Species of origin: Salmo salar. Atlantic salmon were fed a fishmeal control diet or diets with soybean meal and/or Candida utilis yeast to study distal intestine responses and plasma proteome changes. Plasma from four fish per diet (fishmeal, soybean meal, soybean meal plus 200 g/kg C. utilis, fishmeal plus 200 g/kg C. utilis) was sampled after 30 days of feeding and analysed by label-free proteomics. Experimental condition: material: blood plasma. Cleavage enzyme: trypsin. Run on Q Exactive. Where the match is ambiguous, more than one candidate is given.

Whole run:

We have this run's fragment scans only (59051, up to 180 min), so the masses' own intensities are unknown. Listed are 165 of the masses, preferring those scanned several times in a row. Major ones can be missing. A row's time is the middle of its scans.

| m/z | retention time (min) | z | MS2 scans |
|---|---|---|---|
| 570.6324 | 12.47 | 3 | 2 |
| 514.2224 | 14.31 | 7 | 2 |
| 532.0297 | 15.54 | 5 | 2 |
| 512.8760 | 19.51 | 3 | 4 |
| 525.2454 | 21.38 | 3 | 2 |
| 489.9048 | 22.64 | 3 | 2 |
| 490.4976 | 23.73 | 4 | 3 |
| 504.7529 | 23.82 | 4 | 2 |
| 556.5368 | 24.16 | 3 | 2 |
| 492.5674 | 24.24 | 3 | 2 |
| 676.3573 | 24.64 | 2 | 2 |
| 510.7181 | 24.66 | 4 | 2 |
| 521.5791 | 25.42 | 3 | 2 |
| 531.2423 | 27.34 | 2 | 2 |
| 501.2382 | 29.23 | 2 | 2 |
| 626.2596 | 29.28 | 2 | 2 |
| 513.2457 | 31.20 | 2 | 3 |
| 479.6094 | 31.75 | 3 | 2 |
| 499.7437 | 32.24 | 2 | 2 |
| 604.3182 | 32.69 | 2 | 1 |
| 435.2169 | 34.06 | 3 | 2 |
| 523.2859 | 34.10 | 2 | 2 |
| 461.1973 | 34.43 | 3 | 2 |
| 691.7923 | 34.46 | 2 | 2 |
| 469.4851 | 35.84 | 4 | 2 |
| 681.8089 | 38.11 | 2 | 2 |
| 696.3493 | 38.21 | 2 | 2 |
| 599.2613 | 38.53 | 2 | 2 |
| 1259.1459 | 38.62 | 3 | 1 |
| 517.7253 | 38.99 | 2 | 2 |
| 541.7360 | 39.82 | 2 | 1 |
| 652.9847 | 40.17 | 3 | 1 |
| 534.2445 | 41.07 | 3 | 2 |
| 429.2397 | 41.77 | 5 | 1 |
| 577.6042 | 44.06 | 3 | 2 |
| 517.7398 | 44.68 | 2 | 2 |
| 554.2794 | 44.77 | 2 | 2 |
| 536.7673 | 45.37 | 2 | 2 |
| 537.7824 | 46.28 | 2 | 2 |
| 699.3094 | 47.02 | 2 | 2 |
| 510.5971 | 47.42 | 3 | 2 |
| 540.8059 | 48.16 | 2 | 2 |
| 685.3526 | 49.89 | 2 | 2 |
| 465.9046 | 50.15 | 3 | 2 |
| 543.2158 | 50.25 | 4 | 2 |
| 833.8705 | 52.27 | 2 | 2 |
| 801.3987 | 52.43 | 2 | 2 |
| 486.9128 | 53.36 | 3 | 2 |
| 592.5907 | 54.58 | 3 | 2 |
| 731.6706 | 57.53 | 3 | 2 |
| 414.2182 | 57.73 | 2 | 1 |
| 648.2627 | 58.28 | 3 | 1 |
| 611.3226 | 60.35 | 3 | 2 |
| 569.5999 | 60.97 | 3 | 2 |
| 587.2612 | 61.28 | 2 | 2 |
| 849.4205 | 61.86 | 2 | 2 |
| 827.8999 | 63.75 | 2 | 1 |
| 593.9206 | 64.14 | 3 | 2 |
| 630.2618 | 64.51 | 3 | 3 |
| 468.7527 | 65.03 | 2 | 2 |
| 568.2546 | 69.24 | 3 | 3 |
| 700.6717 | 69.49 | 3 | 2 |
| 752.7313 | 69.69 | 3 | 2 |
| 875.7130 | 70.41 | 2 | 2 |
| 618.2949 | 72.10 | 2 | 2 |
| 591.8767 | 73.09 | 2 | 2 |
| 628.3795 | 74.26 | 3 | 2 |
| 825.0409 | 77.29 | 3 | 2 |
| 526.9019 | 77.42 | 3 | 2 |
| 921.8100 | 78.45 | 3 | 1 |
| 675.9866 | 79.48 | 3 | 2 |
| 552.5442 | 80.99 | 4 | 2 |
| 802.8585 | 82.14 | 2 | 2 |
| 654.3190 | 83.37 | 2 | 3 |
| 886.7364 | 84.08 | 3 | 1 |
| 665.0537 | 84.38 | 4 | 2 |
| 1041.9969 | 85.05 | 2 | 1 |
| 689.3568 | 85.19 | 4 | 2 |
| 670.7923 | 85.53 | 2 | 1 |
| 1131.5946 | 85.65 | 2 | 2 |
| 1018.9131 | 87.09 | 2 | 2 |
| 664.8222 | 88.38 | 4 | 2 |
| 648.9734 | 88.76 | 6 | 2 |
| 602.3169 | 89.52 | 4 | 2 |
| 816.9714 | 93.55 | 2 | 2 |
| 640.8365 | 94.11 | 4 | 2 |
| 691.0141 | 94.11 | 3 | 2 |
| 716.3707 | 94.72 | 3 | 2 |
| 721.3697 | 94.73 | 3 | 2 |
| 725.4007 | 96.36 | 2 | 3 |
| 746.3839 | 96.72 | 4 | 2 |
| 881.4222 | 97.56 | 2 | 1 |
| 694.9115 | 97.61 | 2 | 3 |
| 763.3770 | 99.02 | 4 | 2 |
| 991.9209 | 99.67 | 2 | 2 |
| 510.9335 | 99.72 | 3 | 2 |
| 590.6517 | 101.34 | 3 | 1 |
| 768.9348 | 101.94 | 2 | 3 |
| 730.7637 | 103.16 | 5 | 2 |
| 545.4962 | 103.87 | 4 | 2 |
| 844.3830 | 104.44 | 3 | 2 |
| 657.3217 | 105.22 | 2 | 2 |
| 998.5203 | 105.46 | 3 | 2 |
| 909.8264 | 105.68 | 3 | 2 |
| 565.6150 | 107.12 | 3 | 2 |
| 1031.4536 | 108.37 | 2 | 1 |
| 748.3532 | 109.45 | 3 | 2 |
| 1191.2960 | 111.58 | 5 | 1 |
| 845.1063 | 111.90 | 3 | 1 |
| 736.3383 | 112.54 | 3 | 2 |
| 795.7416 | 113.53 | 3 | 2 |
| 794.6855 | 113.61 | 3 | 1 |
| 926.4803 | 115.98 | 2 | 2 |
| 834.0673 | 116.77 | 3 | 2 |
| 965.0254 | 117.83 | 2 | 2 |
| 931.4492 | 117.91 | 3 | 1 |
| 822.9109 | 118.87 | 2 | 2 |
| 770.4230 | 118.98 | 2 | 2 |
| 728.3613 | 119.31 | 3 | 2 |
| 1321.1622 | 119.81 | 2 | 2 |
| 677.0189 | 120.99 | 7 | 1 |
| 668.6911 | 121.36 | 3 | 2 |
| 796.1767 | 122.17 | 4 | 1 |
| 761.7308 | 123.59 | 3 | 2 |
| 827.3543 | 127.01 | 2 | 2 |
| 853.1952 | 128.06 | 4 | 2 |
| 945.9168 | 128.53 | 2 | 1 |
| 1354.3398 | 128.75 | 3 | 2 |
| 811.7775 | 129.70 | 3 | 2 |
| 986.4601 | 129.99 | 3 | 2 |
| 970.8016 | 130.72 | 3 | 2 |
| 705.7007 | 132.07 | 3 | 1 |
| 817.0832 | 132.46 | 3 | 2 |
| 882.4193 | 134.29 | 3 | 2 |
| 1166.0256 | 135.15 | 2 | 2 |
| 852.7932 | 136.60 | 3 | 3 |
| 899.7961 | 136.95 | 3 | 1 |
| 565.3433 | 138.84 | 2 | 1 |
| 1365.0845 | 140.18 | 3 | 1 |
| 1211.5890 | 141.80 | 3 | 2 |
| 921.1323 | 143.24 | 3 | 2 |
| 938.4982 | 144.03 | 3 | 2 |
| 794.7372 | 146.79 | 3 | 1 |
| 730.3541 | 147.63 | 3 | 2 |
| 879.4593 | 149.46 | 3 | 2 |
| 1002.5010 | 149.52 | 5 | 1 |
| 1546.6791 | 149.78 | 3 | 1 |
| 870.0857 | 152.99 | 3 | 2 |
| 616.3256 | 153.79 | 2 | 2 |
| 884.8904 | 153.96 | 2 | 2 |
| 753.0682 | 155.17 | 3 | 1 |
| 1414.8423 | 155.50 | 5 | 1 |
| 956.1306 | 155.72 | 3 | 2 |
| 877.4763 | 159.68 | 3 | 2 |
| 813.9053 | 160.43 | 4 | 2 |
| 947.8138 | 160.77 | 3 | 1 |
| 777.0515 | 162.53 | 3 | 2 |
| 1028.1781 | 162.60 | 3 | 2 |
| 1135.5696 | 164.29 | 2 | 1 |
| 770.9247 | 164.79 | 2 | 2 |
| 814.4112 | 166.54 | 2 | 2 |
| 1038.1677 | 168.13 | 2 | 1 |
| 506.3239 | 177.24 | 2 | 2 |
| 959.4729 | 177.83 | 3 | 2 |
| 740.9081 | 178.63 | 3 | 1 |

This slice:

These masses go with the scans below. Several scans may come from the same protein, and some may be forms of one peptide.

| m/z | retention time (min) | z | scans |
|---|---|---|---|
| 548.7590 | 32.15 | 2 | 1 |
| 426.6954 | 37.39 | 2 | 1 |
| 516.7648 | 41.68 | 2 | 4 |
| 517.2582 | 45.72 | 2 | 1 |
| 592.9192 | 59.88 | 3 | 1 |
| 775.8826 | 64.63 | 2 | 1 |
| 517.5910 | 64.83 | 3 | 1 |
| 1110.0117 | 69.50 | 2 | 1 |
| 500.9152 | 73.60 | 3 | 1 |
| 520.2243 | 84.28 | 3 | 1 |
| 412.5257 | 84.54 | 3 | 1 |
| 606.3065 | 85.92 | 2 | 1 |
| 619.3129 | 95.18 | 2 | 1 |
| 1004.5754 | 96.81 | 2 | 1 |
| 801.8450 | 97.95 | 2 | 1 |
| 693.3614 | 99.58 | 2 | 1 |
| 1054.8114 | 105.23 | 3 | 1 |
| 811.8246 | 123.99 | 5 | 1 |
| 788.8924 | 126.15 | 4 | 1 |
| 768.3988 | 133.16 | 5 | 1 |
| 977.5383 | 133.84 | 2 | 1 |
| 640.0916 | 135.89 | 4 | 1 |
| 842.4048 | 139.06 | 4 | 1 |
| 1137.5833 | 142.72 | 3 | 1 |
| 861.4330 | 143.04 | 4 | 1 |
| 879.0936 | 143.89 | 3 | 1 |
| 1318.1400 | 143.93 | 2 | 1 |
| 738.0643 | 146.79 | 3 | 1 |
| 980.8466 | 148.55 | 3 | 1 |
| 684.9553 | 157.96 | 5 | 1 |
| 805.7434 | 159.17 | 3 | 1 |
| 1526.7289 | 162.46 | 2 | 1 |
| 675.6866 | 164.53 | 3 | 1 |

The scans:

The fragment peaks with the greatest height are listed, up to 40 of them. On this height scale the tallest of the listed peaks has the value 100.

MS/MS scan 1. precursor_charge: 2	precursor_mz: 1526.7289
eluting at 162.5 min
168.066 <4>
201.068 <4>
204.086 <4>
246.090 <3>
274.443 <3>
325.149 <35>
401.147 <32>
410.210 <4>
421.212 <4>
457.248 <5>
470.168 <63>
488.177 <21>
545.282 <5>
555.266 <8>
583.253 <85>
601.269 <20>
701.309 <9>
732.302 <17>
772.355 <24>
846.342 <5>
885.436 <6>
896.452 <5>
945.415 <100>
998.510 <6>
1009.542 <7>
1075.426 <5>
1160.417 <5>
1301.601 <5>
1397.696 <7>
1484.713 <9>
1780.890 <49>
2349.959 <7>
Peak annotations: [(457.25, "y3"), (701.31, "y5"), (772.36, "y6"), (885.44, "y7"), (998.51, "y8"), (1397.70, "y12"), (1484.71, "y13"), (1780.89, "y17"), (401.15, "b4-NH3"), (488.18, "b5-NH3"), (601.27, "b6-NH3"), (732.30, "b7-NH3"), (846.34, "b8-NH3"), (945.42, "b9-NH3"), (246.09, "int(MN)"), (410.21, "int(VFY)")]
Assignment: QSAMSIMNVFYPAGASGLNDLIADEYFK, fairly confident, 90%
Source protein: Carboxylic ester hydrolase (ces3, A0A1S3KM69)

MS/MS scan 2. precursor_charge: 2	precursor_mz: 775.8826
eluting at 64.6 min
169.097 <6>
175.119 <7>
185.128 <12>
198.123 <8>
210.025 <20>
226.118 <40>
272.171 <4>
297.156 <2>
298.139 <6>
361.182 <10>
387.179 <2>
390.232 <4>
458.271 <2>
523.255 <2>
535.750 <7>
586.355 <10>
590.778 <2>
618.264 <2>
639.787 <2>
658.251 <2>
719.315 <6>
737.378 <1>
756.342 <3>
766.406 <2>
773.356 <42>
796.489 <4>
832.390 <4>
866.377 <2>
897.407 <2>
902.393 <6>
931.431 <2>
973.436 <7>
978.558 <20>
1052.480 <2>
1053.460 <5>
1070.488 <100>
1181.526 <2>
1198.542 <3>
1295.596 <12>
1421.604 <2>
Peak annotations: [(175.12, "y1"), (361.18, "y3"), (773.36, "y6"), (902.39, "y7"), (973.44, "y8"), (1070.49, "y9"), (535.75, "y9^2"), (1198.54, "y10"), (1295.60, "y11"), (185.13, "b2"), (1052.48, "y9-H2O"), (1053.46, "y9-NH3"), (1181.53, "y10-NH3"), (590.78, "y10-H2O^2"), (639.79, "y11-NH3^2"), (169.10, "int(AP)"), (198.12, "int(PQ-CO)"), (226.12, "int(PQ)"), (297.16, "int(APQ)"), (298.14, "int(PAE)")]
Assignment: LAAPQPAEPWEGER, confident, 99%
Source protein: Carboxylic ester hydrolase (ces3, A0A1S3KM69)

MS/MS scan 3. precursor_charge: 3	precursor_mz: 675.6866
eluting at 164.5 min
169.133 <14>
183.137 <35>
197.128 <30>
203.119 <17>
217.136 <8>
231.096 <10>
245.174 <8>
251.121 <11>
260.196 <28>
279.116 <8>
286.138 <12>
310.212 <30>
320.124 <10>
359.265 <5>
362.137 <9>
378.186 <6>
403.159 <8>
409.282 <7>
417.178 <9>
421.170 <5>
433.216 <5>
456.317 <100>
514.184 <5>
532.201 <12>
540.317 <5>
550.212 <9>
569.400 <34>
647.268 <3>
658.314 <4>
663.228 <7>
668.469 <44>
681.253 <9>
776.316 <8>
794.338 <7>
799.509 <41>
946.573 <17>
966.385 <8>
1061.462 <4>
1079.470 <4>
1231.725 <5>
Peak annotations: [(260.20, "y2"), (359.27, "y3"), (456.32, "y4"), (569.40, "y5"), (668.47, "y6"), (799.51, "y7"), (946.57, "y8"), (320.12, "b3"), (421.17, "b4"), (550.21, "b5"), (681.25, "b6"), (794.34, "b7"), (966.39, "b9"), (1079.47, "b10"), (403.16, "b4-H2O"), (532.20, "b5-H2O"), (1061.46, "b10-H2O"), (169.13, "int(PV-CO)"), (197.13, "int(PV)"), (231.10, "int(TE)"), (251.12, "int(FM-CO)"), (279.12, "int(FM)"), (286.14, "int(LGD)"), (310.21, "int(VLP)"), (362.14, "int(TEM)"), (378.19, "int(FMV)"), (409.28, "int(VLPV)"), (417.18, "int(MLGD)")]
Assignment: DGFTEMLGDLFMVLPVIK, confident, 99%
Source protein: Carboxylic ester hydrolase (ces3, A0A1S3KM69)

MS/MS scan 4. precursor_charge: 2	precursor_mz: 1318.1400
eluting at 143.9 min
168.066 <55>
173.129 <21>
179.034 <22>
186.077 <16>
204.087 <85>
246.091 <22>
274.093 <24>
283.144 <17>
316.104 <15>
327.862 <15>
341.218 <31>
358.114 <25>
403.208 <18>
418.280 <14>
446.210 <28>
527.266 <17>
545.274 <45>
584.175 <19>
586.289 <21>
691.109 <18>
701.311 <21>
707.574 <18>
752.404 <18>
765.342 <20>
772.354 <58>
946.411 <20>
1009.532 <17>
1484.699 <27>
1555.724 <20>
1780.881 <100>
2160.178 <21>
Compared with scan 1, this peptide measures about 417.18 Da lighter. Shared peaks include scan 1's y5, y6, y13 and y17.
Peak annotations: [(586.29, "y4"), (701.31, "y5"), (772.35, "y6"), (1484.70, "y13"), (1780.88, "y17"), (446.21, "b4"), (545.27, "b5"), (527.27, "b5-H2O"), (173.13, "a2")]
Assignment: SIMNVFYPAGASGLNDLIADEYFK, fairly confident, 90%
Source protein: Carboxylic ester hydrolase (ces3, A0A1S3KM69)

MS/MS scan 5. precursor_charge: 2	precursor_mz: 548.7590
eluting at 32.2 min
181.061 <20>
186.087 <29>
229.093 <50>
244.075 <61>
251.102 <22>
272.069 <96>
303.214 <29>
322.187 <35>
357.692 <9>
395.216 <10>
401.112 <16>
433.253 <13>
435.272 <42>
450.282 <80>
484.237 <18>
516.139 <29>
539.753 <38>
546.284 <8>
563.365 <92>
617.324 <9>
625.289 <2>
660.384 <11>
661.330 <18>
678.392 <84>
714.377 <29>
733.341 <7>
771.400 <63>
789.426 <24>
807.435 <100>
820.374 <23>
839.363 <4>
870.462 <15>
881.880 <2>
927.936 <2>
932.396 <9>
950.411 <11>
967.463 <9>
Peak annotations: [(303.21, "y2"), (450.28, "y3"), (563.37, "y4"), (678.39, "y5"), (807.44, "y6"), (967.46, "y7"), (484.24, "y7^2"), (950.41, "b7"), (433.25, "y3-NH3"), (660.38, "y5-H2O"), (789.43, "y6-H2O"), (395.22, "y6-H2O^2"), (272.07, "b2-H2O"), (401.11, "b3-H2O"), (516.14, "b4-H2O"), (932.40, "b7-H2O"), (539.75, "precursor-H2O^2")]
Assignment: EC[Carbamidomethyl]EDIFRK, confident, 99%
Source protein: Fibrinogen beta chain (LOC106578170, A0A1S3NAJ7)

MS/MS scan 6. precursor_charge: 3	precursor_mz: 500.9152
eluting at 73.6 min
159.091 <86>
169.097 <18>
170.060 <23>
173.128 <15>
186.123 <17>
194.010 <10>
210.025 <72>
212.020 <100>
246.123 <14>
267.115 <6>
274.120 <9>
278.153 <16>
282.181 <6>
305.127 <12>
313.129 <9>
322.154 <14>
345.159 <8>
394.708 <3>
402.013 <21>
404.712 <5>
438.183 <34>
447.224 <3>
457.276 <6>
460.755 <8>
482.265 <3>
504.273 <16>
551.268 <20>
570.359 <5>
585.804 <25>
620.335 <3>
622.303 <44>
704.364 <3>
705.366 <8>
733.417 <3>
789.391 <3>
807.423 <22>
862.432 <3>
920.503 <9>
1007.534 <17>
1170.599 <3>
Peak annotations: [(278.15, "y2"), (438.18, "y3"), (551.27, "y4"), (622.30, "y5"), (807.42, "y6"), (920.50, "y7"), (460.76, "y7^2"), (1007.53, "y8"), (504.27, "y8^2"), (1170.60, "y9"), (585.80, "y9^2"), (313.13, "b3-H2O"), (246.12, "int(SW-CO)"), (274.12, "int(SW)"), (345.16, "int(AIC[Carbamidomethyl])"), (457.28, "int(SLK[Carbamidomethyl]A)"), (159.09, "Imm-W")]
Assignment: GSWYSLK[Carbamidomethyl]AIC[Carbamidomethyl]MK, fairly confident, 90%
Source protein: Fibrinogen beta chain (LOC106578170, A0A1S3NAJ7)

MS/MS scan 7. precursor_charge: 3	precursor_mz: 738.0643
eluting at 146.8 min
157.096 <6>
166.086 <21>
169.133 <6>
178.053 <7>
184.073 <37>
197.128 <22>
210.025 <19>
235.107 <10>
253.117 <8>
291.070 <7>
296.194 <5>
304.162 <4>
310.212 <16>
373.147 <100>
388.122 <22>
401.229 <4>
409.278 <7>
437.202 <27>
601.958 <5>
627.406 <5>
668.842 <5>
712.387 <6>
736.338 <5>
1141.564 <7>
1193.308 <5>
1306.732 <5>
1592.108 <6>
Peak annotations: [(166.09, "y1"), (253.12, "y2"), (437.20, "y4"), (197.13, "b2"), (296.19, "b3"), (409.28, "b4"), (1306.73, "b12"), (235.11, "y2-H2O"), (169.13, "a2"), (310.21, "int(PVL)")]
Assignment: VPVLLGVTNHEFGWILPSSF, fairly confident, 90%
Source protein: Carboxylic ester hydrolase (ces3, A0A1S3KM69)

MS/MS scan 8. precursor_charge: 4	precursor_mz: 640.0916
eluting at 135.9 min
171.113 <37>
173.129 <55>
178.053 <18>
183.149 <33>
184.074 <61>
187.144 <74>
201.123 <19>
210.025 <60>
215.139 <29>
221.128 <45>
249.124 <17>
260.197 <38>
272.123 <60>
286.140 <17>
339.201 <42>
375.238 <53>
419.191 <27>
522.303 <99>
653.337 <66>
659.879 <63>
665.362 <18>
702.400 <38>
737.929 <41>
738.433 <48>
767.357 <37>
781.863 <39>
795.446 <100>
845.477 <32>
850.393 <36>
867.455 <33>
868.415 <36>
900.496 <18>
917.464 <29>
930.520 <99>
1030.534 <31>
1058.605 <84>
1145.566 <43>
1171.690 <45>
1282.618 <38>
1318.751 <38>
Peak annotations: [(260.20, "y2"), (187.14, "y3^2"), (702.40, "y6"), (930.52, "y8"), (1058.61, "y9"), (1171.69, "y10"), (1318.75, "y11"), (659.88, "y11^2"), (737.93, "y13^2"), (795.45, "y14^2"), (767.36, "b7"), (868.42, "b8"), (850.39, "b8-H2O"), (173.13, "int(TV-CO)"), (201.12, "int(TV)"), (221.13, "int(TF-CO)"), (249.12, "int(TF)"), (272.12, "int(VDG)"), (419.19, "int(DGVF)"), (738.43, "y13^2 isotope")]
Assignment: MKTFMGATVDGVFLKDLAEELLK selected as M+1, confident, 99%
Source protein: Carboxylic ester hydrolase (ces3, A0A1S3KM69)

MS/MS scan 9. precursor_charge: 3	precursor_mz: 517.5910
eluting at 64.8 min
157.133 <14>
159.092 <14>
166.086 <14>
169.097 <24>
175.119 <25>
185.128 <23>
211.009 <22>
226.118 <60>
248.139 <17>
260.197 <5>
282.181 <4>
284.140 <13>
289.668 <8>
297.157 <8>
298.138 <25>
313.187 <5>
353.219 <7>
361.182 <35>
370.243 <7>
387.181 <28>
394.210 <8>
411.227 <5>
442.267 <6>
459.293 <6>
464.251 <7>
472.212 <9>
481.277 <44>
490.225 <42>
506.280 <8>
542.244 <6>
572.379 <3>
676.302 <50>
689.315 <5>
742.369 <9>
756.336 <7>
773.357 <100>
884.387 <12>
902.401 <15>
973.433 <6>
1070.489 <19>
The same neutral mass as scan 2, at another charge and at about the same time. Recurring here: scan 2's b2, y1, y3, y6, y7, y8 and y9.
Peak annotations: [(175.12, "y1"), (361.18, "y3"), (490.23, "y4"), (676.30, "y5"), (773.36, "y6"), (387.18, "y6^2"), (902.40, "y7"), (973.43, "y8"), (1070.49, "y9"), (185.13, "b2"), (353.22, "b4"), (481.28, "b5"), (472.21, "y4-H2O"), (756.34, "y6-NH3"), (884.39, "y7-H2O"), (464.25, "b5-NH3"), (157.13, "a2"), (169.10, "int(AP)"), (226.12, "int(PQ)"), (284.14, "int(PW)"), (297.16, "int(APQ)"), (298.14, "int(PAE)"), (394.21, "int(APQP)"), (159.09, "Imm-W")]
Assignment: LAAPQPAEPWEGER, confident, 98%
Source protein: Carboxylic ester hydrolase (ces3, A0A1S3KM69)

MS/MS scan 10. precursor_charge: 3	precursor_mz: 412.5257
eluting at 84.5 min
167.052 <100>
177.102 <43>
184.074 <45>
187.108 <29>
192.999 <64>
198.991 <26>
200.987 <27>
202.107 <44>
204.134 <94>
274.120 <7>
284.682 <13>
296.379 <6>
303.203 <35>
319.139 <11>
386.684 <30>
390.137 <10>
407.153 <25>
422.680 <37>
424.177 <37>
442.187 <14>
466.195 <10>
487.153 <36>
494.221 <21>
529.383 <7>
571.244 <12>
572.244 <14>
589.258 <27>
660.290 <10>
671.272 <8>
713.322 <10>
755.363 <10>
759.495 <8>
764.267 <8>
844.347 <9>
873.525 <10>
Peak annotations: [(204.13, "y2"), (303.20, "y3"), (442.19, "y4"), (589.26, "y5"), (660.29, "y6"), (187.11, "y2-NH3"), (424.18, "y4-H2O"), (571.24, "y5-H2O"), (755.36, "y7-H2O"), (274.12, "b3-H2O"), (319.14, "int(FGN)")]
Assignment: SGFGNIAFDVGK + an aluminium ion in place of three protons (+23.958 Da) (site open), tentative, 40% / something else, tentative, 60%
Source protein: Fibrinogen beta chain (LOC106578170, A0A1S3NAJ7), if the peptide is right

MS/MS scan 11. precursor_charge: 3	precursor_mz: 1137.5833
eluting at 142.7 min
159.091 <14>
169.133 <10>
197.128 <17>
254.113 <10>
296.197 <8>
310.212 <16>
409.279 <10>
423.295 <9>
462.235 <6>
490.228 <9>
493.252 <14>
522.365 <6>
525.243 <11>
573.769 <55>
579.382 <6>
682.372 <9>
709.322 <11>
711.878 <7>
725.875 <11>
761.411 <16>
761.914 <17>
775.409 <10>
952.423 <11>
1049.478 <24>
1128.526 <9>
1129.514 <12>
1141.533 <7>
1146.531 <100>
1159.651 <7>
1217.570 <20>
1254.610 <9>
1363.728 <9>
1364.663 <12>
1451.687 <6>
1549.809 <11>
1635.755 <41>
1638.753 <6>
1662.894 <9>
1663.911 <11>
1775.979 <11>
Relative to scan 7, this peptide measures about 1198.56 Da heavier. Shared peaks include that scan's b2, b3 and b4. Shifted by that mass: scan 7's y4 to 1635.76 (y15 here).
Peak annotations: [(493.25, "y4"), (709.32, "y6"), (952.42, "y8"), (1049.48, "y9"), (525.24, "y9^2"), (1146.53, "y10"), (573.77, "y10^2"), (1217.57, "y11"), (1635.76, "y15"), (197.13, "b2"), (296.20, "b3"), (409.28, "b4"), (522.37, "b5"), (579.38, "b6"), (1159.65, "b11"), (1363.73, "b13"), (682.37, "b13^2"), (1549.81, "b14"), (775.41, "b14^2"), (1662.89, "b15"), (1775.98, "b16"), (1128.53, "y10-H2O"), (1129.51, "y10-NH3"), (169.13, "a2"), (310.21, "int(PVL)"), (423.30, "int(PVLL)"), (490.23, "int(PSSFA)"), (159.09, "Imm-W"), (1663.91, "b15 isotope")]
Assignment: VPVLLGVTNHEFGWILPSSFAPPGWSEGFNR, confident, 99%
Source protein: Carboxylic ester hydrolase (ces3, A0A1S3KM69)

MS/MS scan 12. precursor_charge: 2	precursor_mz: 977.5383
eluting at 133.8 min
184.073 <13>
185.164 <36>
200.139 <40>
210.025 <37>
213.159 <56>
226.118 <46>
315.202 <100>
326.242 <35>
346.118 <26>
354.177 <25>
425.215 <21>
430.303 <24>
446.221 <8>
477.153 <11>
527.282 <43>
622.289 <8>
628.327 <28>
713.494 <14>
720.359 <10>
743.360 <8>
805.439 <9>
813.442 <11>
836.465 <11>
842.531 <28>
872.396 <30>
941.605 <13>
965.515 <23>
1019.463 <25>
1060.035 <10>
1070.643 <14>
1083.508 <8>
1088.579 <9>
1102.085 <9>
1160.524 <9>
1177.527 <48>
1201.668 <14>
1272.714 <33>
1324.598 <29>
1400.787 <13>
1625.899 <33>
Peak annotations: [(430.30, "y4"), (713.49, "y7"), (842.53, "y8"), (941.61, "y9"), (1070.64, "y10"), (1201.67, "y11"), (1272.71, "y12"), (1400.79, "y13"), (1625.90, "y15"), (813.44, "y15^2"), (200.14, "a2"), (354.18, "int(PQQ)"), (425.22, "int(PQQA)")]
Assignment: NITPQQAMEVEGLLLGLK, confident, 99%
Source protein: Olfactomedin-4 (LOC106573648, A0A1S3MMF4)

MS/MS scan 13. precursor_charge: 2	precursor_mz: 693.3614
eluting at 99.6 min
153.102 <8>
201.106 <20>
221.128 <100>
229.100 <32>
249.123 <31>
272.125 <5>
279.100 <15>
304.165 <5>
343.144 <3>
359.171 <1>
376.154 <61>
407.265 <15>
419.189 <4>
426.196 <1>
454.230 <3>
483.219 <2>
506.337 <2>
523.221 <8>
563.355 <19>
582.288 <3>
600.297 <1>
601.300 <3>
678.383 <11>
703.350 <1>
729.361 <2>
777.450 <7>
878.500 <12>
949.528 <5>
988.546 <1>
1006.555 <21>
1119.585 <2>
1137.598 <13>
Peak annotations: [(407.27, "y3"), (506.34, "y4"), (563.36, "y5"), (678.38, "y6"), (777.45, "y7"), (878.50, "y8"), (949.53, "y9"), (1006.56, "y10"), (1137.60, "y11"), (249.12, "b2"), (988.55, "y10-H2O"), (1119.59, "y11-H2O"), (221.13, "a2"), (272.13, "int(VDG)"), (304.17, "int(GVF)")]
Assignment: TFMGATVDGVFLK, confident, 99%
Source protein: Carboxylic ester hydrolase (ces3, A0A1S3KM69)

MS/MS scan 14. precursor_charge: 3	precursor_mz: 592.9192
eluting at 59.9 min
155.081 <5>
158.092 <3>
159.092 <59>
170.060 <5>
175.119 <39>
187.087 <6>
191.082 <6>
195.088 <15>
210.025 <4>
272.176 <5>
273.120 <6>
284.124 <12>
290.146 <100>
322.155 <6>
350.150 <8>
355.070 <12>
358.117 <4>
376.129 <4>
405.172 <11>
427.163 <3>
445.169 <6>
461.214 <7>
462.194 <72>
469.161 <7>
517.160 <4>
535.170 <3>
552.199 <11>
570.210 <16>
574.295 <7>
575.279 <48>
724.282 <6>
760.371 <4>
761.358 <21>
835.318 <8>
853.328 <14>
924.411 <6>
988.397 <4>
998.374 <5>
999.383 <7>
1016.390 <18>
Peak annotations: [(175.12, "y1"), (290.15, "y2"), (405.17, "y3"), (462.19, "y4"), (575.28, "y5"), (761.36, "y6"), (195.09, "b2"), (469.16, "b4"), (570.21, "b5"), (724.28, "b7"), (853.33, "b8"), (427.16, "b8^2"), (1016.39, "b9"), (158.09, "y1-NH3"), (273.12, "y2-NH3"), (445.17, "y4-NH3"), (552.20, "b5-H2O"), (835.32, "b8-H2O"), (998.37, "b9-H2O"), (988.40, "a9"), (155.08, "int(PG)"), (284.12, "int(PGE)"), (322.16, "int(YW-CO)"), (350.15, "int(YW)"), (358.12, "int(C[Carbamidomethyl]NT-H2O)"), (376.13, "int(C[Carbamidomethyl]NT)"), (159.09, "Imm-W")]
Assignment: GHC[Carbamidomethyl]NTPGEYWLGN[Deamidated]DR, confident, 99%
Source protein: Fibrinogen beta chain (LOC106578170, A0A1S3NAJ7)

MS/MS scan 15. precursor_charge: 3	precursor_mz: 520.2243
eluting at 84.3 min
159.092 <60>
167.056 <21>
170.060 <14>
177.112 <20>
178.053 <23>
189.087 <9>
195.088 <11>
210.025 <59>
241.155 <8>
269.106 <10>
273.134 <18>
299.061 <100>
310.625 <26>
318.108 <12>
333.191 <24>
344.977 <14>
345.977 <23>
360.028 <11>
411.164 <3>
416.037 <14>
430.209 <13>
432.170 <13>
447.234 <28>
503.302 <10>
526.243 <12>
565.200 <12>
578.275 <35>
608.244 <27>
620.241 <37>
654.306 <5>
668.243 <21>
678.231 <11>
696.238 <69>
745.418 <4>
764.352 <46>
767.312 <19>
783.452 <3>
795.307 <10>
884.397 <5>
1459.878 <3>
Peak annotations: [(333.19, "y2"), (447.23, "y3"), (578.28, "y4"), (764.35, "y5"), (526.24, "y8^2"), (195.09, "b2"), (411.16, "b4"), (565.20, "b6"), (696.24, "b7"), (795.31, "b8"), (430.21, "y3-NH3"), (678.23, "b7-H2O"), (668.24, "a7"), (767.31, "a8"), (432.17, "int(WMN)"), (159.09, "Imm-W")]
Assignment: HGTDD[Dehydrated]GMVWMNWK, tentative, 50% / HGTD[Dehydrated]DGMVWMNWK, doubtful, 30% / HGT[Dehydrated]DDGMVWMNWK, doubtful, 10%
The site of the modification is ambiguous.
Source protein: Fibrinogen beta chain (LOC106578170, A0A1S3NAJ7)

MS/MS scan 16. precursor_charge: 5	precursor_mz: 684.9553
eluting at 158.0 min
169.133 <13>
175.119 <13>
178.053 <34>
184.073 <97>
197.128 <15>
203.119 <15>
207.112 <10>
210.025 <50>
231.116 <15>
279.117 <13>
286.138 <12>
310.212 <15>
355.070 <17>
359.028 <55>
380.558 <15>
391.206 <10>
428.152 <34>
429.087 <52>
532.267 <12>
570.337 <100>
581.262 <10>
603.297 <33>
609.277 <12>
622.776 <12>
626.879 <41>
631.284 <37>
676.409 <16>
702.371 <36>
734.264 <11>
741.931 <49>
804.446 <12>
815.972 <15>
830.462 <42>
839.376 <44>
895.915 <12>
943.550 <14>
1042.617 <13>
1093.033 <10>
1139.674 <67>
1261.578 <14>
Peak annotations: [(175.12, "y1"), (532.27, "y4"), (603.30, "y5"), (702.37, "y6"), (830.46, "y7"), (943.55, "y8"), (1042.62, "y9"), (1139.67, "y10"), (570.34, "y10^2"), (380.56, "y10^3"), (626.88, "y11^2"), (676.41, "y12^2"), (741.93, "y13^2"), (1261.58, "b11"), (631.28, "b11^2"), (839.38, "b15^2"), (895.92, "b16^2"), (622.78, "b11-NH3^2"), (169.13, "int(PV-CO)"), (197.13, "int(PV)"), (203.12, "int(MV-CO)"), (231.12, "int(MV)"), (279.12, "int(FM)"), (286.14, "int(LGD)"), (310.21, "int(VLP)")]
Assignment: TPEDIRDGFTEMLGDLFMVLPVIKVAGYHR selected as M+1, fairly confident, 90%
Source protein: Carboxylic ester hydrolase (ces3, A0A1S3KM69)

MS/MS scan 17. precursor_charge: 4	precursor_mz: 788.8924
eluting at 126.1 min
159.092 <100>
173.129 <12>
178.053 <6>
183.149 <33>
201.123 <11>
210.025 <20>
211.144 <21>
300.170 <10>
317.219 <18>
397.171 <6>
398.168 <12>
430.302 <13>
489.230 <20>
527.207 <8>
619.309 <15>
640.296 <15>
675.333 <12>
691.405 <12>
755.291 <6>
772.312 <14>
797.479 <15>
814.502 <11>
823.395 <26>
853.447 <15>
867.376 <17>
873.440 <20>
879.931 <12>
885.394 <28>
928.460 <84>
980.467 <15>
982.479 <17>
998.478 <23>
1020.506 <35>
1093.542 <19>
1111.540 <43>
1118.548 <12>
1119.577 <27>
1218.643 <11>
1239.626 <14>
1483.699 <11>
Peak annotations: [(317.22, "y3"), (430.30, "y4"), (853.45, "y7"), (982.48, "y8"), (1111.54, "y9"), (1239.63, "y10"), (823.40, "y13^2"), (879.93, "y14^2"), (928.46, "y15^2"), (619.31, "y15^3"), (772.31, "b8"), (885.39, "b9"), (998.48, "b10"), (675.33, "y11-H2O^2"), (755.29, "b8-NH3"), (867.38, "b9-H2O"), (980.47, "b10-H2O"), (1093.54, "b11-H2O"), (183.15, "int(PL-CO)"), (211.14, "int(PL)"), (300.17, "int(LW)"), (398.17, "int(PNGE)"), (527.21, "int(PNGEE)"), (640.30, "int(PNGEEL)"), (159.09, "Imm-W")]
Assignment: TGSPNGEELILWPLYDQKEEYMELGLK, fairly confident, 90%
Source protein: Carboxylic ester hydrolase (ces3, A0A1S3KM69)

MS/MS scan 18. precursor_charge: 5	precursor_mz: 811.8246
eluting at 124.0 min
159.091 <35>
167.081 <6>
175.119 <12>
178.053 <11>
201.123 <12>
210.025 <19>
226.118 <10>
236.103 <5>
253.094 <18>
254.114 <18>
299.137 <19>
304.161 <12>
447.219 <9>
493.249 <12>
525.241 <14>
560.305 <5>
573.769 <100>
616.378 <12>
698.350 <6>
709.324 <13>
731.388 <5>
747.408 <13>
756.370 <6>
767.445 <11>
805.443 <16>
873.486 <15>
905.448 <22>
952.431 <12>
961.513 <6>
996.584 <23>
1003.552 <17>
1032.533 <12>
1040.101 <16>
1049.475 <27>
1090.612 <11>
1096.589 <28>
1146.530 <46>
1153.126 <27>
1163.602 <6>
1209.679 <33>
Peak annotations: [(175.12, "y1"), (493.25, "y4"), (709.32, "y6"), (952.43, "y8"), (1049.48, "y9"), (525.24, "y9^2"), (1146.53, "y10"), (573.77, "y10^2"), (1003.55, "b19^2"), (1096.59, "b20^2"), (731.39, "b20^3"), (1153.13, "b21^2"), (1209.68, "b22^2"), (201.12, "int(VT)"), (159.09, "Imm-W")]
Assignment: SKAVEKVPVLLGVTNHEFGWILPSSFAPPGWSEGFNR selected as M+2, fairly confident, 90%
Source protein: Carboxylic ester hydrolase (ces3, A0A1S3KM69)

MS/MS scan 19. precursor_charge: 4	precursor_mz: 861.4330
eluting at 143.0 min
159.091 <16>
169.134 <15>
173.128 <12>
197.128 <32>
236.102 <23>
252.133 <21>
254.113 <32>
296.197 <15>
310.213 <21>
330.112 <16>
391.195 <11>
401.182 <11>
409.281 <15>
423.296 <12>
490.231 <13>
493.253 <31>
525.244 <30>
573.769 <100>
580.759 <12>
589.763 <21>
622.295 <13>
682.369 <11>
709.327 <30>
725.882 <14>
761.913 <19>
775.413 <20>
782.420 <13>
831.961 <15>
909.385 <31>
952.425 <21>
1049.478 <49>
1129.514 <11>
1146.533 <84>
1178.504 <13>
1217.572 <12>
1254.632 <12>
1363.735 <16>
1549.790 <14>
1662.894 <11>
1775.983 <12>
Peak annotations: no assignments
Assignment: unknown

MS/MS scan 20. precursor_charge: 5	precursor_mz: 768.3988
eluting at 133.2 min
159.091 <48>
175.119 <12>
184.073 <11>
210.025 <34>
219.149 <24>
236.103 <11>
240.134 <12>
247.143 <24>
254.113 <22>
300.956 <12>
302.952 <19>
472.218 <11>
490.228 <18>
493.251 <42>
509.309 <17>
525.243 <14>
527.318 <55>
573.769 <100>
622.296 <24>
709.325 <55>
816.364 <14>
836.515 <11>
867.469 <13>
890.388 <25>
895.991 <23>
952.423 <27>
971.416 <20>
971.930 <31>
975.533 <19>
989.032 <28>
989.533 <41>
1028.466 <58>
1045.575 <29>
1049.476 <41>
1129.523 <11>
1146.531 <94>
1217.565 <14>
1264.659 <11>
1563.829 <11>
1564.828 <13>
Compared with scan 11, the neutral mass is about 427.23 Da heavier. Recurring here: that scan's y4, y6, y8, y9, y9^2, y10, y10^2 and y11. Moved by the same mass, divided by the ion's charge: scan 11's b4 to 836.52 (b8 here), b13^2 to 895.99 (b17^2 here), b14^2 to 989.03 (b18^2 here).
Peak annotations: [(175.12, "y1"), (493.25, "y4"), (622.30, "y5"), (709.33, "y6"), (952.42, "y8"), (1049.48, "y9"), (525.24, "y9^2"), (1146.53, "y10"), (573.77, "y10^2"), (1217.57, "y11"), (527.32, "b5"), (836.52, "b8"), (895.99, "b17^2"), (989.03, "b18^2"), (1045.58, "b19^2"), (509.31, "b5-H2O"), (490.23, "int(PSSFA)"), (159.09, "Imm-W"), (989.53, "b18^2 isotope")]
Assignment: AVEKVPVLLGVTNHEFGWILPSSFAPPGWSEGFNR, fairly confident, 90%
Source protein: Carboxylic ester hydrolase (ces3, A0A1S3KM69)

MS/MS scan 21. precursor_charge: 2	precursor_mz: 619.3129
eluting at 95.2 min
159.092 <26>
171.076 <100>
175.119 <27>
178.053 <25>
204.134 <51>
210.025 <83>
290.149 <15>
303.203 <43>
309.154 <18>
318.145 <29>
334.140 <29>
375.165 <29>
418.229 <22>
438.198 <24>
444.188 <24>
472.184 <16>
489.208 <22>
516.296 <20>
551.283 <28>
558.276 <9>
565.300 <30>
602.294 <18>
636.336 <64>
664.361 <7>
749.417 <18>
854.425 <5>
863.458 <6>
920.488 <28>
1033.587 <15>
Peak annotations: [(204.13, "y2"), (303.20, "y3"), (418.23, "y4"), (565.30, "y5"), (636.34, "y6"), (749.42, "y7"), (863.46, "y8"), (920.49, "y9"), (171.08, "b2"), (318.15, "b3"), (375.17, "b4"), (489.21, "b5"), (602.29, "b6"), (472.18, "b5-NH3"), (290.15, "a3"), (334.14, "int(AFD)")]
Assignment: [Delta:H(2)C(2)]-SGFGNIAFDVGK, fairly confident, 90%
Source protein: Fibrinogen beta chain (LOC106578170, A0A1S3NAJ7)

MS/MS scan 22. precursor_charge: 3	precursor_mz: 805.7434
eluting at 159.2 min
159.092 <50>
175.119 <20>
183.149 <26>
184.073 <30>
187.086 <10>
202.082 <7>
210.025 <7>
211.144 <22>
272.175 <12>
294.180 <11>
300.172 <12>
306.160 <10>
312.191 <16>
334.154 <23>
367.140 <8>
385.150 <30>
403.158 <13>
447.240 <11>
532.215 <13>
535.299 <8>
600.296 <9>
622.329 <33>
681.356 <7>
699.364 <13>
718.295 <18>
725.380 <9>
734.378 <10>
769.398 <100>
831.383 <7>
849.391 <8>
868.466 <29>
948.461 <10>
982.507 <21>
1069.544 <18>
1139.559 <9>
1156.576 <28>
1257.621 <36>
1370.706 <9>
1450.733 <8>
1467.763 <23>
Peak annotations: [(175.12, "y1"), (535.30, "y4"), (622.33, "y5"), (769.40, "y6"), (868.47, "y7"), (982.51, "y8"), (1069.54, "y9"), (1156.58, "y10"), (1257.62, "y11"), (1370.71, "y12"), (1467.76, "y13"), (734.38, "y13^2"), (403.16, "b3"), (849.39, "b6"), (948.46, "b7"), (1450.73, "y13-NH3"), (725.38, "y13-H2O^2"), (385.15, "b3-H2O"), (532.22, "b4-H2O"), (718.30, "b5-H2O"), (831.38, "b6-H2O"), (183.15, "int(PL-CO)"), (184.07, "int(SN-H2O)"), (202.08, "int(SN)"), (211.14, "int(PL)"), (272.18, "int(WI-CO)"), (294.18, "int(PLT-H2O)"), (300.17, "int(WI)"), (306.16, "int(WF-CO)"), (312.19, "int(PLT)"), (334.15, "int(WF)"), (447.24, "int(FWI)"), (600.30, "int(PLTSSN)"), (159.09, "Imm-W")]
Assignment: ESWFWIVPLTSSNVFSNFVR, confident, 99%
Source protein: Olfactomedin-4 (LOC106573648, A0A1S3MMF4)

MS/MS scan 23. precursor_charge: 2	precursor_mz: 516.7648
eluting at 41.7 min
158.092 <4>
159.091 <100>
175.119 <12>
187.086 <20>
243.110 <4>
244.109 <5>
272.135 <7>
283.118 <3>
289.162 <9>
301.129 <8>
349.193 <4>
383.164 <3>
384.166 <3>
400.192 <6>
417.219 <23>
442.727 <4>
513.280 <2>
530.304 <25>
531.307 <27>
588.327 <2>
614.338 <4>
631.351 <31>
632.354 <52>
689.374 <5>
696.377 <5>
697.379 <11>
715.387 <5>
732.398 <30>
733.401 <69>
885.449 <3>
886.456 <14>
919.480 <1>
Peak annotations: [(175.12, "y1"), (289.16, "y2"), (417.22, "y3"), (530.30, "y4"), (631.35, "y5"), (732.40, "y6"), (301.13, "b3"), (158.09, "y1-NH3"), (272.14, "y2-NH3"), (400.19, "y3-NH3"), (513.28, "y4-NH3"), (283.12, "b3-H2O"), (384.17, "b4-H2O"), (243.11, "int(QN)"), (244.11, "int(GW)"), (159.09, "Imm-W")]
Assignment: GGWTTIQNR, confident, 99%
Source protein: Fibrinogen beta chain (LOC106578170, A0A1S3NAJ7)

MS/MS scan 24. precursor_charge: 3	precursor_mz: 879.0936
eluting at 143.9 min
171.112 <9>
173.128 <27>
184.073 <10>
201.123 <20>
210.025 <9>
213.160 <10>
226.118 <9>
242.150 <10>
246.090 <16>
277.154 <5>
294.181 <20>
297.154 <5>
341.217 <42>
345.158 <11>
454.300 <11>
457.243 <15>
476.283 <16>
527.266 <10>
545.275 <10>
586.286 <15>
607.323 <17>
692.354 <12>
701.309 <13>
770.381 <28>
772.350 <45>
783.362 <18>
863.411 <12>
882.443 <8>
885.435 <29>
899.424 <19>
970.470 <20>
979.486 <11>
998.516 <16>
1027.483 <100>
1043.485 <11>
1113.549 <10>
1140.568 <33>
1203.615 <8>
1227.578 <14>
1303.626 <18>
The same neutral mass as scan 4, at another charge and at about the same time. The peaks in common include that scan's b5, y4, y5 and y6.
Peak annotations: [(294.18, "y2"), (457.24, "y3"), (586.29, "y4"), (701.31, "y5"), (772.35, "y6"), (885.44, "y7"), (998.52, "y8"), (1113.55, "y9"), (1227.58, "y10"), (201.12, "b2"), (545.28, "b5"), (277.15, "y2-NH3"), (527.27, "b5-H2O"), (173.13, "a2"), (226.12, "int(PAG)"), (297.15, "int(PAGA)"), (345.16, "int(MNV)")]
Assignment: SIMNVFYPAGASGLNDLIADEYFK, confident, 99%
Source protein: Carboxylic ester hydrolase (ces3, A0A1S3KM69)

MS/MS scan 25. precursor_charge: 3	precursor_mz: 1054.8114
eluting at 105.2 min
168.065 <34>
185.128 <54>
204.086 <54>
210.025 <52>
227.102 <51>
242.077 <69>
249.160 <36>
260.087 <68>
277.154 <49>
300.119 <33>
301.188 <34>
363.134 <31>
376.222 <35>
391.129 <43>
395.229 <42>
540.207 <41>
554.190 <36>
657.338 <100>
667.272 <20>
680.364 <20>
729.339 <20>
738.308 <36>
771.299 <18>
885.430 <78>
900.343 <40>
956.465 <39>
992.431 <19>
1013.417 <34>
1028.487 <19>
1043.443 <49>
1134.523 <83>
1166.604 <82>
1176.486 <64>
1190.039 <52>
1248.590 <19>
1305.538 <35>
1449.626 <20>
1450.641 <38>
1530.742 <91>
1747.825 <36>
Peak annotations: [(376.22, "y3"), (1043.44, "y8"), (1530.74, "y12"), (1028.49, "y16^2"), (1134.52, "y18^2"), (260.09, "b3"), (391.13, "b4"), (554.19, "b5"), (667.27, "b6"), (1190.04, "y19-NH3^2"), (242.08, "b3-H2O"), (1176.49, "b11-NH3"), (363.13, "a4"), (300.12, "int(PDS)"), (738.31, "int(PDSFYQ)")]
Assignment: DSGMYLVQPDSFYQPYKVYC[Carbamidomethyl]DQTTQK selected as M+1, leaning, 70% / DSGMYLVQ[Deamidated]PDSFYQPYKVYC[Carbamidomethyl]DQTTQK, doubtful, 20%
Deamidation and a 13C precursor both add about 1 Da.
Source protein: Fibrinogen beta chain (LOC106578170, A0A1S3NAJ7)

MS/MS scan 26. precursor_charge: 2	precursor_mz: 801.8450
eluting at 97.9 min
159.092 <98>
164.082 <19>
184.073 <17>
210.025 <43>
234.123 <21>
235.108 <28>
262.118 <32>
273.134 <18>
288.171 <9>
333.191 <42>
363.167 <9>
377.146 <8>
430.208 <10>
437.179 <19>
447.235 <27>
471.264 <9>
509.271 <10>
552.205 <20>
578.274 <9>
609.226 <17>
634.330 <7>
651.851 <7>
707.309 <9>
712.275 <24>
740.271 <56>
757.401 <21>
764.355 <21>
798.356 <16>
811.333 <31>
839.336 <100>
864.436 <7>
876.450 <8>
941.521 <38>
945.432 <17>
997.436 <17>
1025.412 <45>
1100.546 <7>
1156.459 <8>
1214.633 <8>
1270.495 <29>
Peak annotations: [(333.19, "y2"), (447.24, "y3"), (578.27, "y4"), (764.36, "y5"), (164.08, "b1"), (437.18, "b4"), (552.21, "b5"), (609.23, "b6"), (740.27, "b7"), (839.34, "b8"), (1025.41, "b9"), (1156.46, "b10"), (1270.50, "b11"), (430.21, "y3-NH3"), (712.28, "a7"), (159.09, "Imm-W")]
Assignment: [Delta:H(2)C(2)]-HGTDDGMVWMNWK, fairly confident, 90%
Source protein: Fibrinogen beta chain (LOC106578170, A0A1S3NAJ7)

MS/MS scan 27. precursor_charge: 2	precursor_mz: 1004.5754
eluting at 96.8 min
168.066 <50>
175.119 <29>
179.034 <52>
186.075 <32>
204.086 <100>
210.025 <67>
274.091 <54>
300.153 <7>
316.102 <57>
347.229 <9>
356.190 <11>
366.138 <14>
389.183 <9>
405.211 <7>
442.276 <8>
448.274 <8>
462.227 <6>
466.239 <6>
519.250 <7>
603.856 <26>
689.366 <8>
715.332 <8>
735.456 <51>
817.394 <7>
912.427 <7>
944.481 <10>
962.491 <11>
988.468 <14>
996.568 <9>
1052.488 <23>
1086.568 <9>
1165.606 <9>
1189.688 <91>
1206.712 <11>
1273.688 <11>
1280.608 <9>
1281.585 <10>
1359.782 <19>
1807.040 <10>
Peak annotations: [(175.12, "y1"), (442.28, "y4"), (735.46, "y7"), (1206.71, "y11"), (603.86, "y11^2"), (356.19, "b3"), (519.25, "b4"), (689.37, "b6"), (1273.69, "b11"), (1189.69, "y11-NH3"), (1359.78, "y13-NH3"), (405.21, "int(QYL)")]
Assignment: VQQYLGIPFARPPVGPLR, fairly confident, 90%
Source protein: Carboxylic ester hydrolase (ces3, A0A1S3KM69)

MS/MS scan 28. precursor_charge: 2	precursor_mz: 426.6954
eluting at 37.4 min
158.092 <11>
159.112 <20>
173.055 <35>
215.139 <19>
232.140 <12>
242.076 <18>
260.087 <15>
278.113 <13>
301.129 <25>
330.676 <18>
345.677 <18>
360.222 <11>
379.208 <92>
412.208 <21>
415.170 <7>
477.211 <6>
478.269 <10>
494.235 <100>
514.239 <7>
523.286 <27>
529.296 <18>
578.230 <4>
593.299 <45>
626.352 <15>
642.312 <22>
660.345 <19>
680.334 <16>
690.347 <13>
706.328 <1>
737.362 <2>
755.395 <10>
Peak annotations: [(232.14, "y2"), (379.21, "y3"), (494.24, "y4"), (593.30, "y5"), (680.33, "y6"), (737.36, "y7"), (173.06, "b2"), (260.09, "b3"), (158.09, "y1-NH3"), (477.21, "y4-NH3"), (242.08, "b3-H2O")]
Assignment: DGSVDFGR, confident, 99%
Source protein: Fibrinogen beta chain (LOC106578170, A0A1S3NAJ7)

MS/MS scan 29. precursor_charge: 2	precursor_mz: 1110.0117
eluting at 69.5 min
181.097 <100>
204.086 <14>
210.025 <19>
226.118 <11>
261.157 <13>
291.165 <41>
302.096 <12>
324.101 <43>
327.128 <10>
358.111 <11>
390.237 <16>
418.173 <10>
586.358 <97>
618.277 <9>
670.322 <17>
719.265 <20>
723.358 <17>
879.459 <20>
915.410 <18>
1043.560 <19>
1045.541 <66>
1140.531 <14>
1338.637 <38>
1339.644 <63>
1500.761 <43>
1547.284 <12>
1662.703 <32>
Peak annotations: [(291.17, "y3"), (390.24, "y4"), (586.36, "y6"), (1043.56, "y10"), (1500.76, "y14"), (879.46, "y16^2"), (302.10, "b2"), (719.27, "b5"), (915.41, "b15^2")]
Assignment: [Carbamyl]-EEC[Carbamidomethyl]KEPC[Carbamidomethyl]TVSC[Carbamidomethyl]PIPVVSGK, doubtful, 35% / something else, leaning, 65%
Source protein: Fibrinogen beta chain (LOC106578170, A0A1S3NAJ7), if the peptide is right

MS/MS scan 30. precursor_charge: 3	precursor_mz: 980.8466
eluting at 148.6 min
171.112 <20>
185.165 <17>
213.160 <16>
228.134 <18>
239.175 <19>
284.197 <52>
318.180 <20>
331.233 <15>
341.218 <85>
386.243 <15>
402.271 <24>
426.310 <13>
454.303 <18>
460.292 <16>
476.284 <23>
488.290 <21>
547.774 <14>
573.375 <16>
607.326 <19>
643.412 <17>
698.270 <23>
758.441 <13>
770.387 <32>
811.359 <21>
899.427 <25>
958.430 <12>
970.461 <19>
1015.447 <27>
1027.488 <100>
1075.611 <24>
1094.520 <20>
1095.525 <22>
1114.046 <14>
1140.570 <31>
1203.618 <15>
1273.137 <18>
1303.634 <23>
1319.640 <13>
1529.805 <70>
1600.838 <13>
Peak annotations: [(331.23, "y3"), (402.27, "y4"), (643.41, "y6"), (758.44, "y7"), (1075.61, "y10"), (1529.81, "y14"), (1600.84, "y15"), (1114.05, "y21^2"), (171.11, "b2"), (284.20, "b3"), (454.30, "b5"), (1203.62, "b12"), (426.31, "a5"), (318.18, "int(LGF)"), (341.22, "int(GILG)")]
Assignment: LGILGFLSTGDEHAPGNWGFLDQIAALK, fairly confident, 90%
Source protein: Carboxylic ester hydrolase (ces3, A0A1S3KM69)

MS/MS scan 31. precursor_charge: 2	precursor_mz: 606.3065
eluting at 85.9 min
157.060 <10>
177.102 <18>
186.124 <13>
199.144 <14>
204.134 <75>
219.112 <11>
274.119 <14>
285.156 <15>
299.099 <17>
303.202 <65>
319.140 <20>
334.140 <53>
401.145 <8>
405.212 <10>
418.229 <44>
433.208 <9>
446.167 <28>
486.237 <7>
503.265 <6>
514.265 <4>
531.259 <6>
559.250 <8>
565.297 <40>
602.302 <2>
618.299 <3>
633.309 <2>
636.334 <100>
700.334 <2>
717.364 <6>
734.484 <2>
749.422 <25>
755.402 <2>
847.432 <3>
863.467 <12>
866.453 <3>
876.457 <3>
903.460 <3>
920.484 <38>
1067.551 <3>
Relative to scan 21, the neutral mass is about 26.01 Da lighter. Shared peaks include scan 21's y2, y3, y4, y5, y6, y7, y8 and y9.
Peak annotations: [(204.13, "y2"), (303.20, "y3"), (418.23, "y4"), (565.30, "y5"), (636.33, "y6"), (749.42, "y7"), (863.47, "y8"), (920.48, "y9"), (1067.55, "y10"), (186.12, "y2-H2O"), (903.46, "y9-NH3"), (274.12, "b3-H2O"), (446.17, "b5-NH3"), (559.25, "b6-NH3"), (219.11, "int(AF)"), (285.16, "int(GNI)"), (319.14, "int(FGN)"), (334.14, "int(AFD)"), (433.21, "int(AFDV)")]
Assignment: SGFGNIAFDVGK, confident, 99%
Source protein: Fibrinogen beta chain (LOC106578170, A0A1S3NAJ7)

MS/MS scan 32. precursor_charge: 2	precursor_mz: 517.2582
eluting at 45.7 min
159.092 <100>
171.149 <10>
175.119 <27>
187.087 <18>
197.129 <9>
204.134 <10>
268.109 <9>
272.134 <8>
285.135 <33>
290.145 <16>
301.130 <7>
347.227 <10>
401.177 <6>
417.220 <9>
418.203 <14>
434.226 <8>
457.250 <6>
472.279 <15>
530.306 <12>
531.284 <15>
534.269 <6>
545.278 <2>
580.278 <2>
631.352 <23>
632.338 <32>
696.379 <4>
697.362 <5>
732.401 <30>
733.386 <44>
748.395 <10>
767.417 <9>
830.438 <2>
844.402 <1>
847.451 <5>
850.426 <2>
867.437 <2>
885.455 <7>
Relative to scan 23, this peptide measures about 0.99 Da heavier. Recurring here: scan 23's b3 and y1. Shifted by that mass: scan 23's y2 to 290.15, y3 to 418.20, y4 to 531.28, y5 to 632.34, y6 to 733.39.
Peak annotations: [(175.12, "y1"), (290.15, "y2"), (418.20, "y3"), (531.28, "y4"), (632.34, "y5"), (733.39, "y6"), (301.13, "b3"), (272.13, "y2-H2O"), (401.18, "y3-NH3"), (159.09, "Imm-W")]
Assignment: GGWTTIQN[Deamidated]R, confident, 98%
Source protein: Fibrinogen beta chain (LOC106578170, A0A1S3NAJ7)

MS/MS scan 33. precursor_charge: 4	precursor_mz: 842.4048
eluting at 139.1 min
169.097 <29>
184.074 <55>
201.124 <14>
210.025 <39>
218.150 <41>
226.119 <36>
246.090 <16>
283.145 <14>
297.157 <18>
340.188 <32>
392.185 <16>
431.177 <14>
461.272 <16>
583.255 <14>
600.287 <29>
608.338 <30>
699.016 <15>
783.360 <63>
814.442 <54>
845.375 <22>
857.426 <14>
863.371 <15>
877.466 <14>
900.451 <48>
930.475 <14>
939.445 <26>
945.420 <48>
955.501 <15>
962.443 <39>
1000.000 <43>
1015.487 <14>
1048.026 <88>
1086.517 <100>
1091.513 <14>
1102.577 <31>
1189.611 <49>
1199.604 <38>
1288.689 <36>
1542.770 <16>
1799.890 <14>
Peak annotations: [(218.15, "y2"), (461.27, "y4"), (608.34, "y5"), (900.45, "y7"), (1015.49, "y8"), (1086.52, "y9"), (1199.60, "y10"), (1048.03, "y20^2"), (699.02, "y20^3"), (863.37, "b8"), (962.44, "b9"), (201.12, "y2-NH3"), (600.29, "b6-H2O"), (845.38, "b8-H2O"), (945.42, "b9-NH3"), (1091.51, "b10-H2O"), (169.10, "int(PA)"), (226.12, "int(PAG)"), (246.09, "int(MN)"), (297.16, "int(PAGA)")]
Assignment: QSAMSIMNVFYPAGASGLNDLIADEYFKDAK, fairly confident, 90%
Source protein: Carboxylic ester hydrolase (ces3, A0A1S3KM69)

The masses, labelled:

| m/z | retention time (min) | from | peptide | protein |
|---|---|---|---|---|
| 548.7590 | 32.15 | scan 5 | EC[Carbamidomethyl]EDIFRK | Fibrinogen beta chain (A0A1S3NAJ7) |
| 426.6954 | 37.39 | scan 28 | DGSVDFGR | Fibrinogen beta chain (A0A1S3NAJ7) |
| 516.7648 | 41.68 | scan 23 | GGWTTIQNR | Fibrinogen beta chain (A0A1S3NAJ7) |
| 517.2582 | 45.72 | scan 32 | GGWTTIQN[Deamidated]R | Fibrinogen beta chain (A0A1S3NAJ7) |
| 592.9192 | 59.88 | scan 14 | GHC[Carbamidomethyl]NTPGEYWLGN[Deamidated]DR | Fibrinogen beta chain (A0A1S3NAJ7) |
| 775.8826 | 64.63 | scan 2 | LAAPQPAEPWEGER | ces3 |
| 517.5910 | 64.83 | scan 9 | LAAPQPAEPWEGER | ces3 |
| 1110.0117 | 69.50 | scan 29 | [Carbamyl]-EEC[Carbamidomethyl]KEPC[Carbamidomethyl]TVSC[Carbamidomethyl]PIPVVSGK (only a guess) | Fibrinogen beta chain (A0A1S3NAJ7), if the peptide is right |
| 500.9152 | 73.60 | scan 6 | GSWYSLK[Carbamidomethyl]AIC[Carbamidomethyl]MK | Fibrinogen beta chain (A0A1S3NAJ7) |
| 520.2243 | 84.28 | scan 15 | HGTDD[Dehydrated]GMVWMNWK (site uncertain) | Fibrinogen beta chain (A0A1S3NAJ7) |
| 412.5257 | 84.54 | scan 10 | SGFGNIAFDVGK, carrying an aluminium ion in place of three protons (+23.958 Da) at an undetermined site (only a guess) | Fibrinogen beta chain (A0A1S3NAJ7), if the peptide is right |
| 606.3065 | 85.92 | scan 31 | SGFGNIAFDVGK | Fibrinogen beta chain (A0A1S3NAJ7) |
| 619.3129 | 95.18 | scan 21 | [Delta:H(2)C(2)]-SGFGNIAFDVGK | Fibrinogen beta chain (A0A1S3NAJ7) |
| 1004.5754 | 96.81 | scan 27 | VQQYLGIPFARPPVGPLR | ces3 |
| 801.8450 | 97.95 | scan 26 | [Delta:H(2)C(2)]-HGTDDGMVWMNWK | Fibrinogen beta chain (A0A1S3NAJ7) |
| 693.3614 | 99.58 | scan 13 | TFMGATVDGVFLK | ces3 |
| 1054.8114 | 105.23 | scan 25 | DSGMYLVQPDSFYQPYKVYC[Carbamidomethyl]DQTTQK selected as M+1 (uncertain) | Fibrinogen beta chain (A0A1S3NAJ7) |
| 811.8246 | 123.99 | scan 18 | SKAVEKVPVLLGVTNHEFGWILPSSFAPPGWSEGFNR selected as M+2 | ces3 |
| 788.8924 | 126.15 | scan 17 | TGSPNGEELILWPLYDQKEEYMELGLK | ces3 |
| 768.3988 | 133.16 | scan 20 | AVEKVPVLLGVTNHEFGWILPSSFAPPGWSEGFNR | ces3 |
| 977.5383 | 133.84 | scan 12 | NITPQQAMEVEGLLLGLK | Olfactomedin-4 (A0A1S3MMF4) |
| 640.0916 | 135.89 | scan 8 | MKTFMGATVDGVFLKDLAEELLK selected as M+1 | ces3 |
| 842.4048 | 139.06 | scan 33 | QSAMSIMNVFYPAGASGLNDLIADEYFKDAK | ces3 |
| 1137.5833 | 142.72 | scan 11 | VPVLLGVTNHEFGWILPSSFAPPGWSEGFNR | ces3 |
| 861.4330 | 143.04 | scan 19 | unknown | - |
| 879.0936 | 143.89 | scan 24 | SIMNVFYPAGASGLNDLIADEYFK | ces3 |
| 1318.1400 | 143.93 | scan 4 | SIMNVFYPAGASGLNDLIADEYFK | ces3 |
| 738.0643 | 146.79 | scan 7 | VPVLLGVTNHEFGWILPSSF | ces3 |
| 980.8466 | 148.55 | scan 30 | LGILGFLSTGDEHAPGNWGFLDQIAALK | ces3 |
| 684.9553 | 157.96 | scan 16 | TPEDIRDGFTEMLGDLFMVLPVIKVAGYHR selected as M+1 | ces3 |
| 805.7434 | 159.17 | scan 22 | ESWFWIVPLTSSNVFSNFVR | Olfactomedin-4 (A0A1S3MMF4) |
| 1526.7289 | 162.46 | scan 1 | QSAMSIMNVFYPAGASGLNDLIADEYFK | ces3 |
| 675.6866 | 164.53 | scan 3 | DGFTEMLGDLFMVLPVIK | ces3 |

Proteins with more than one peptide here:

- Scans 1, 2, 3, 4, 7, 8, 9, 11, 13, 16, 17, 18, 20, 24, 27, 30 and 33: 15 peptides of Carboxylic ester hydrolase (ces3, A0A1S3KM69). These scans cover residues 64-95, 187-214, 315-435 and 509-535 of its 569 residues.
- Scans 5, 6, 14, 15, 21, 23, 25, 26, 28, 31 and 32: 8 peptides of Fibrinogen beta chain (LOC106578170, A0A1S3NAJ7). These scans cover residues 236-243, 247-281, 283-290, 297-323 and 454-478 of its 486 residues. Scans 10 and 29 may belong here too.
- Scans 12 and 22: 2 peptides of Olfactomedin-4 (LOC106573648, A0A1S3MMF4). These scans cover residues 55-72 and 226-245 of its 461 residues.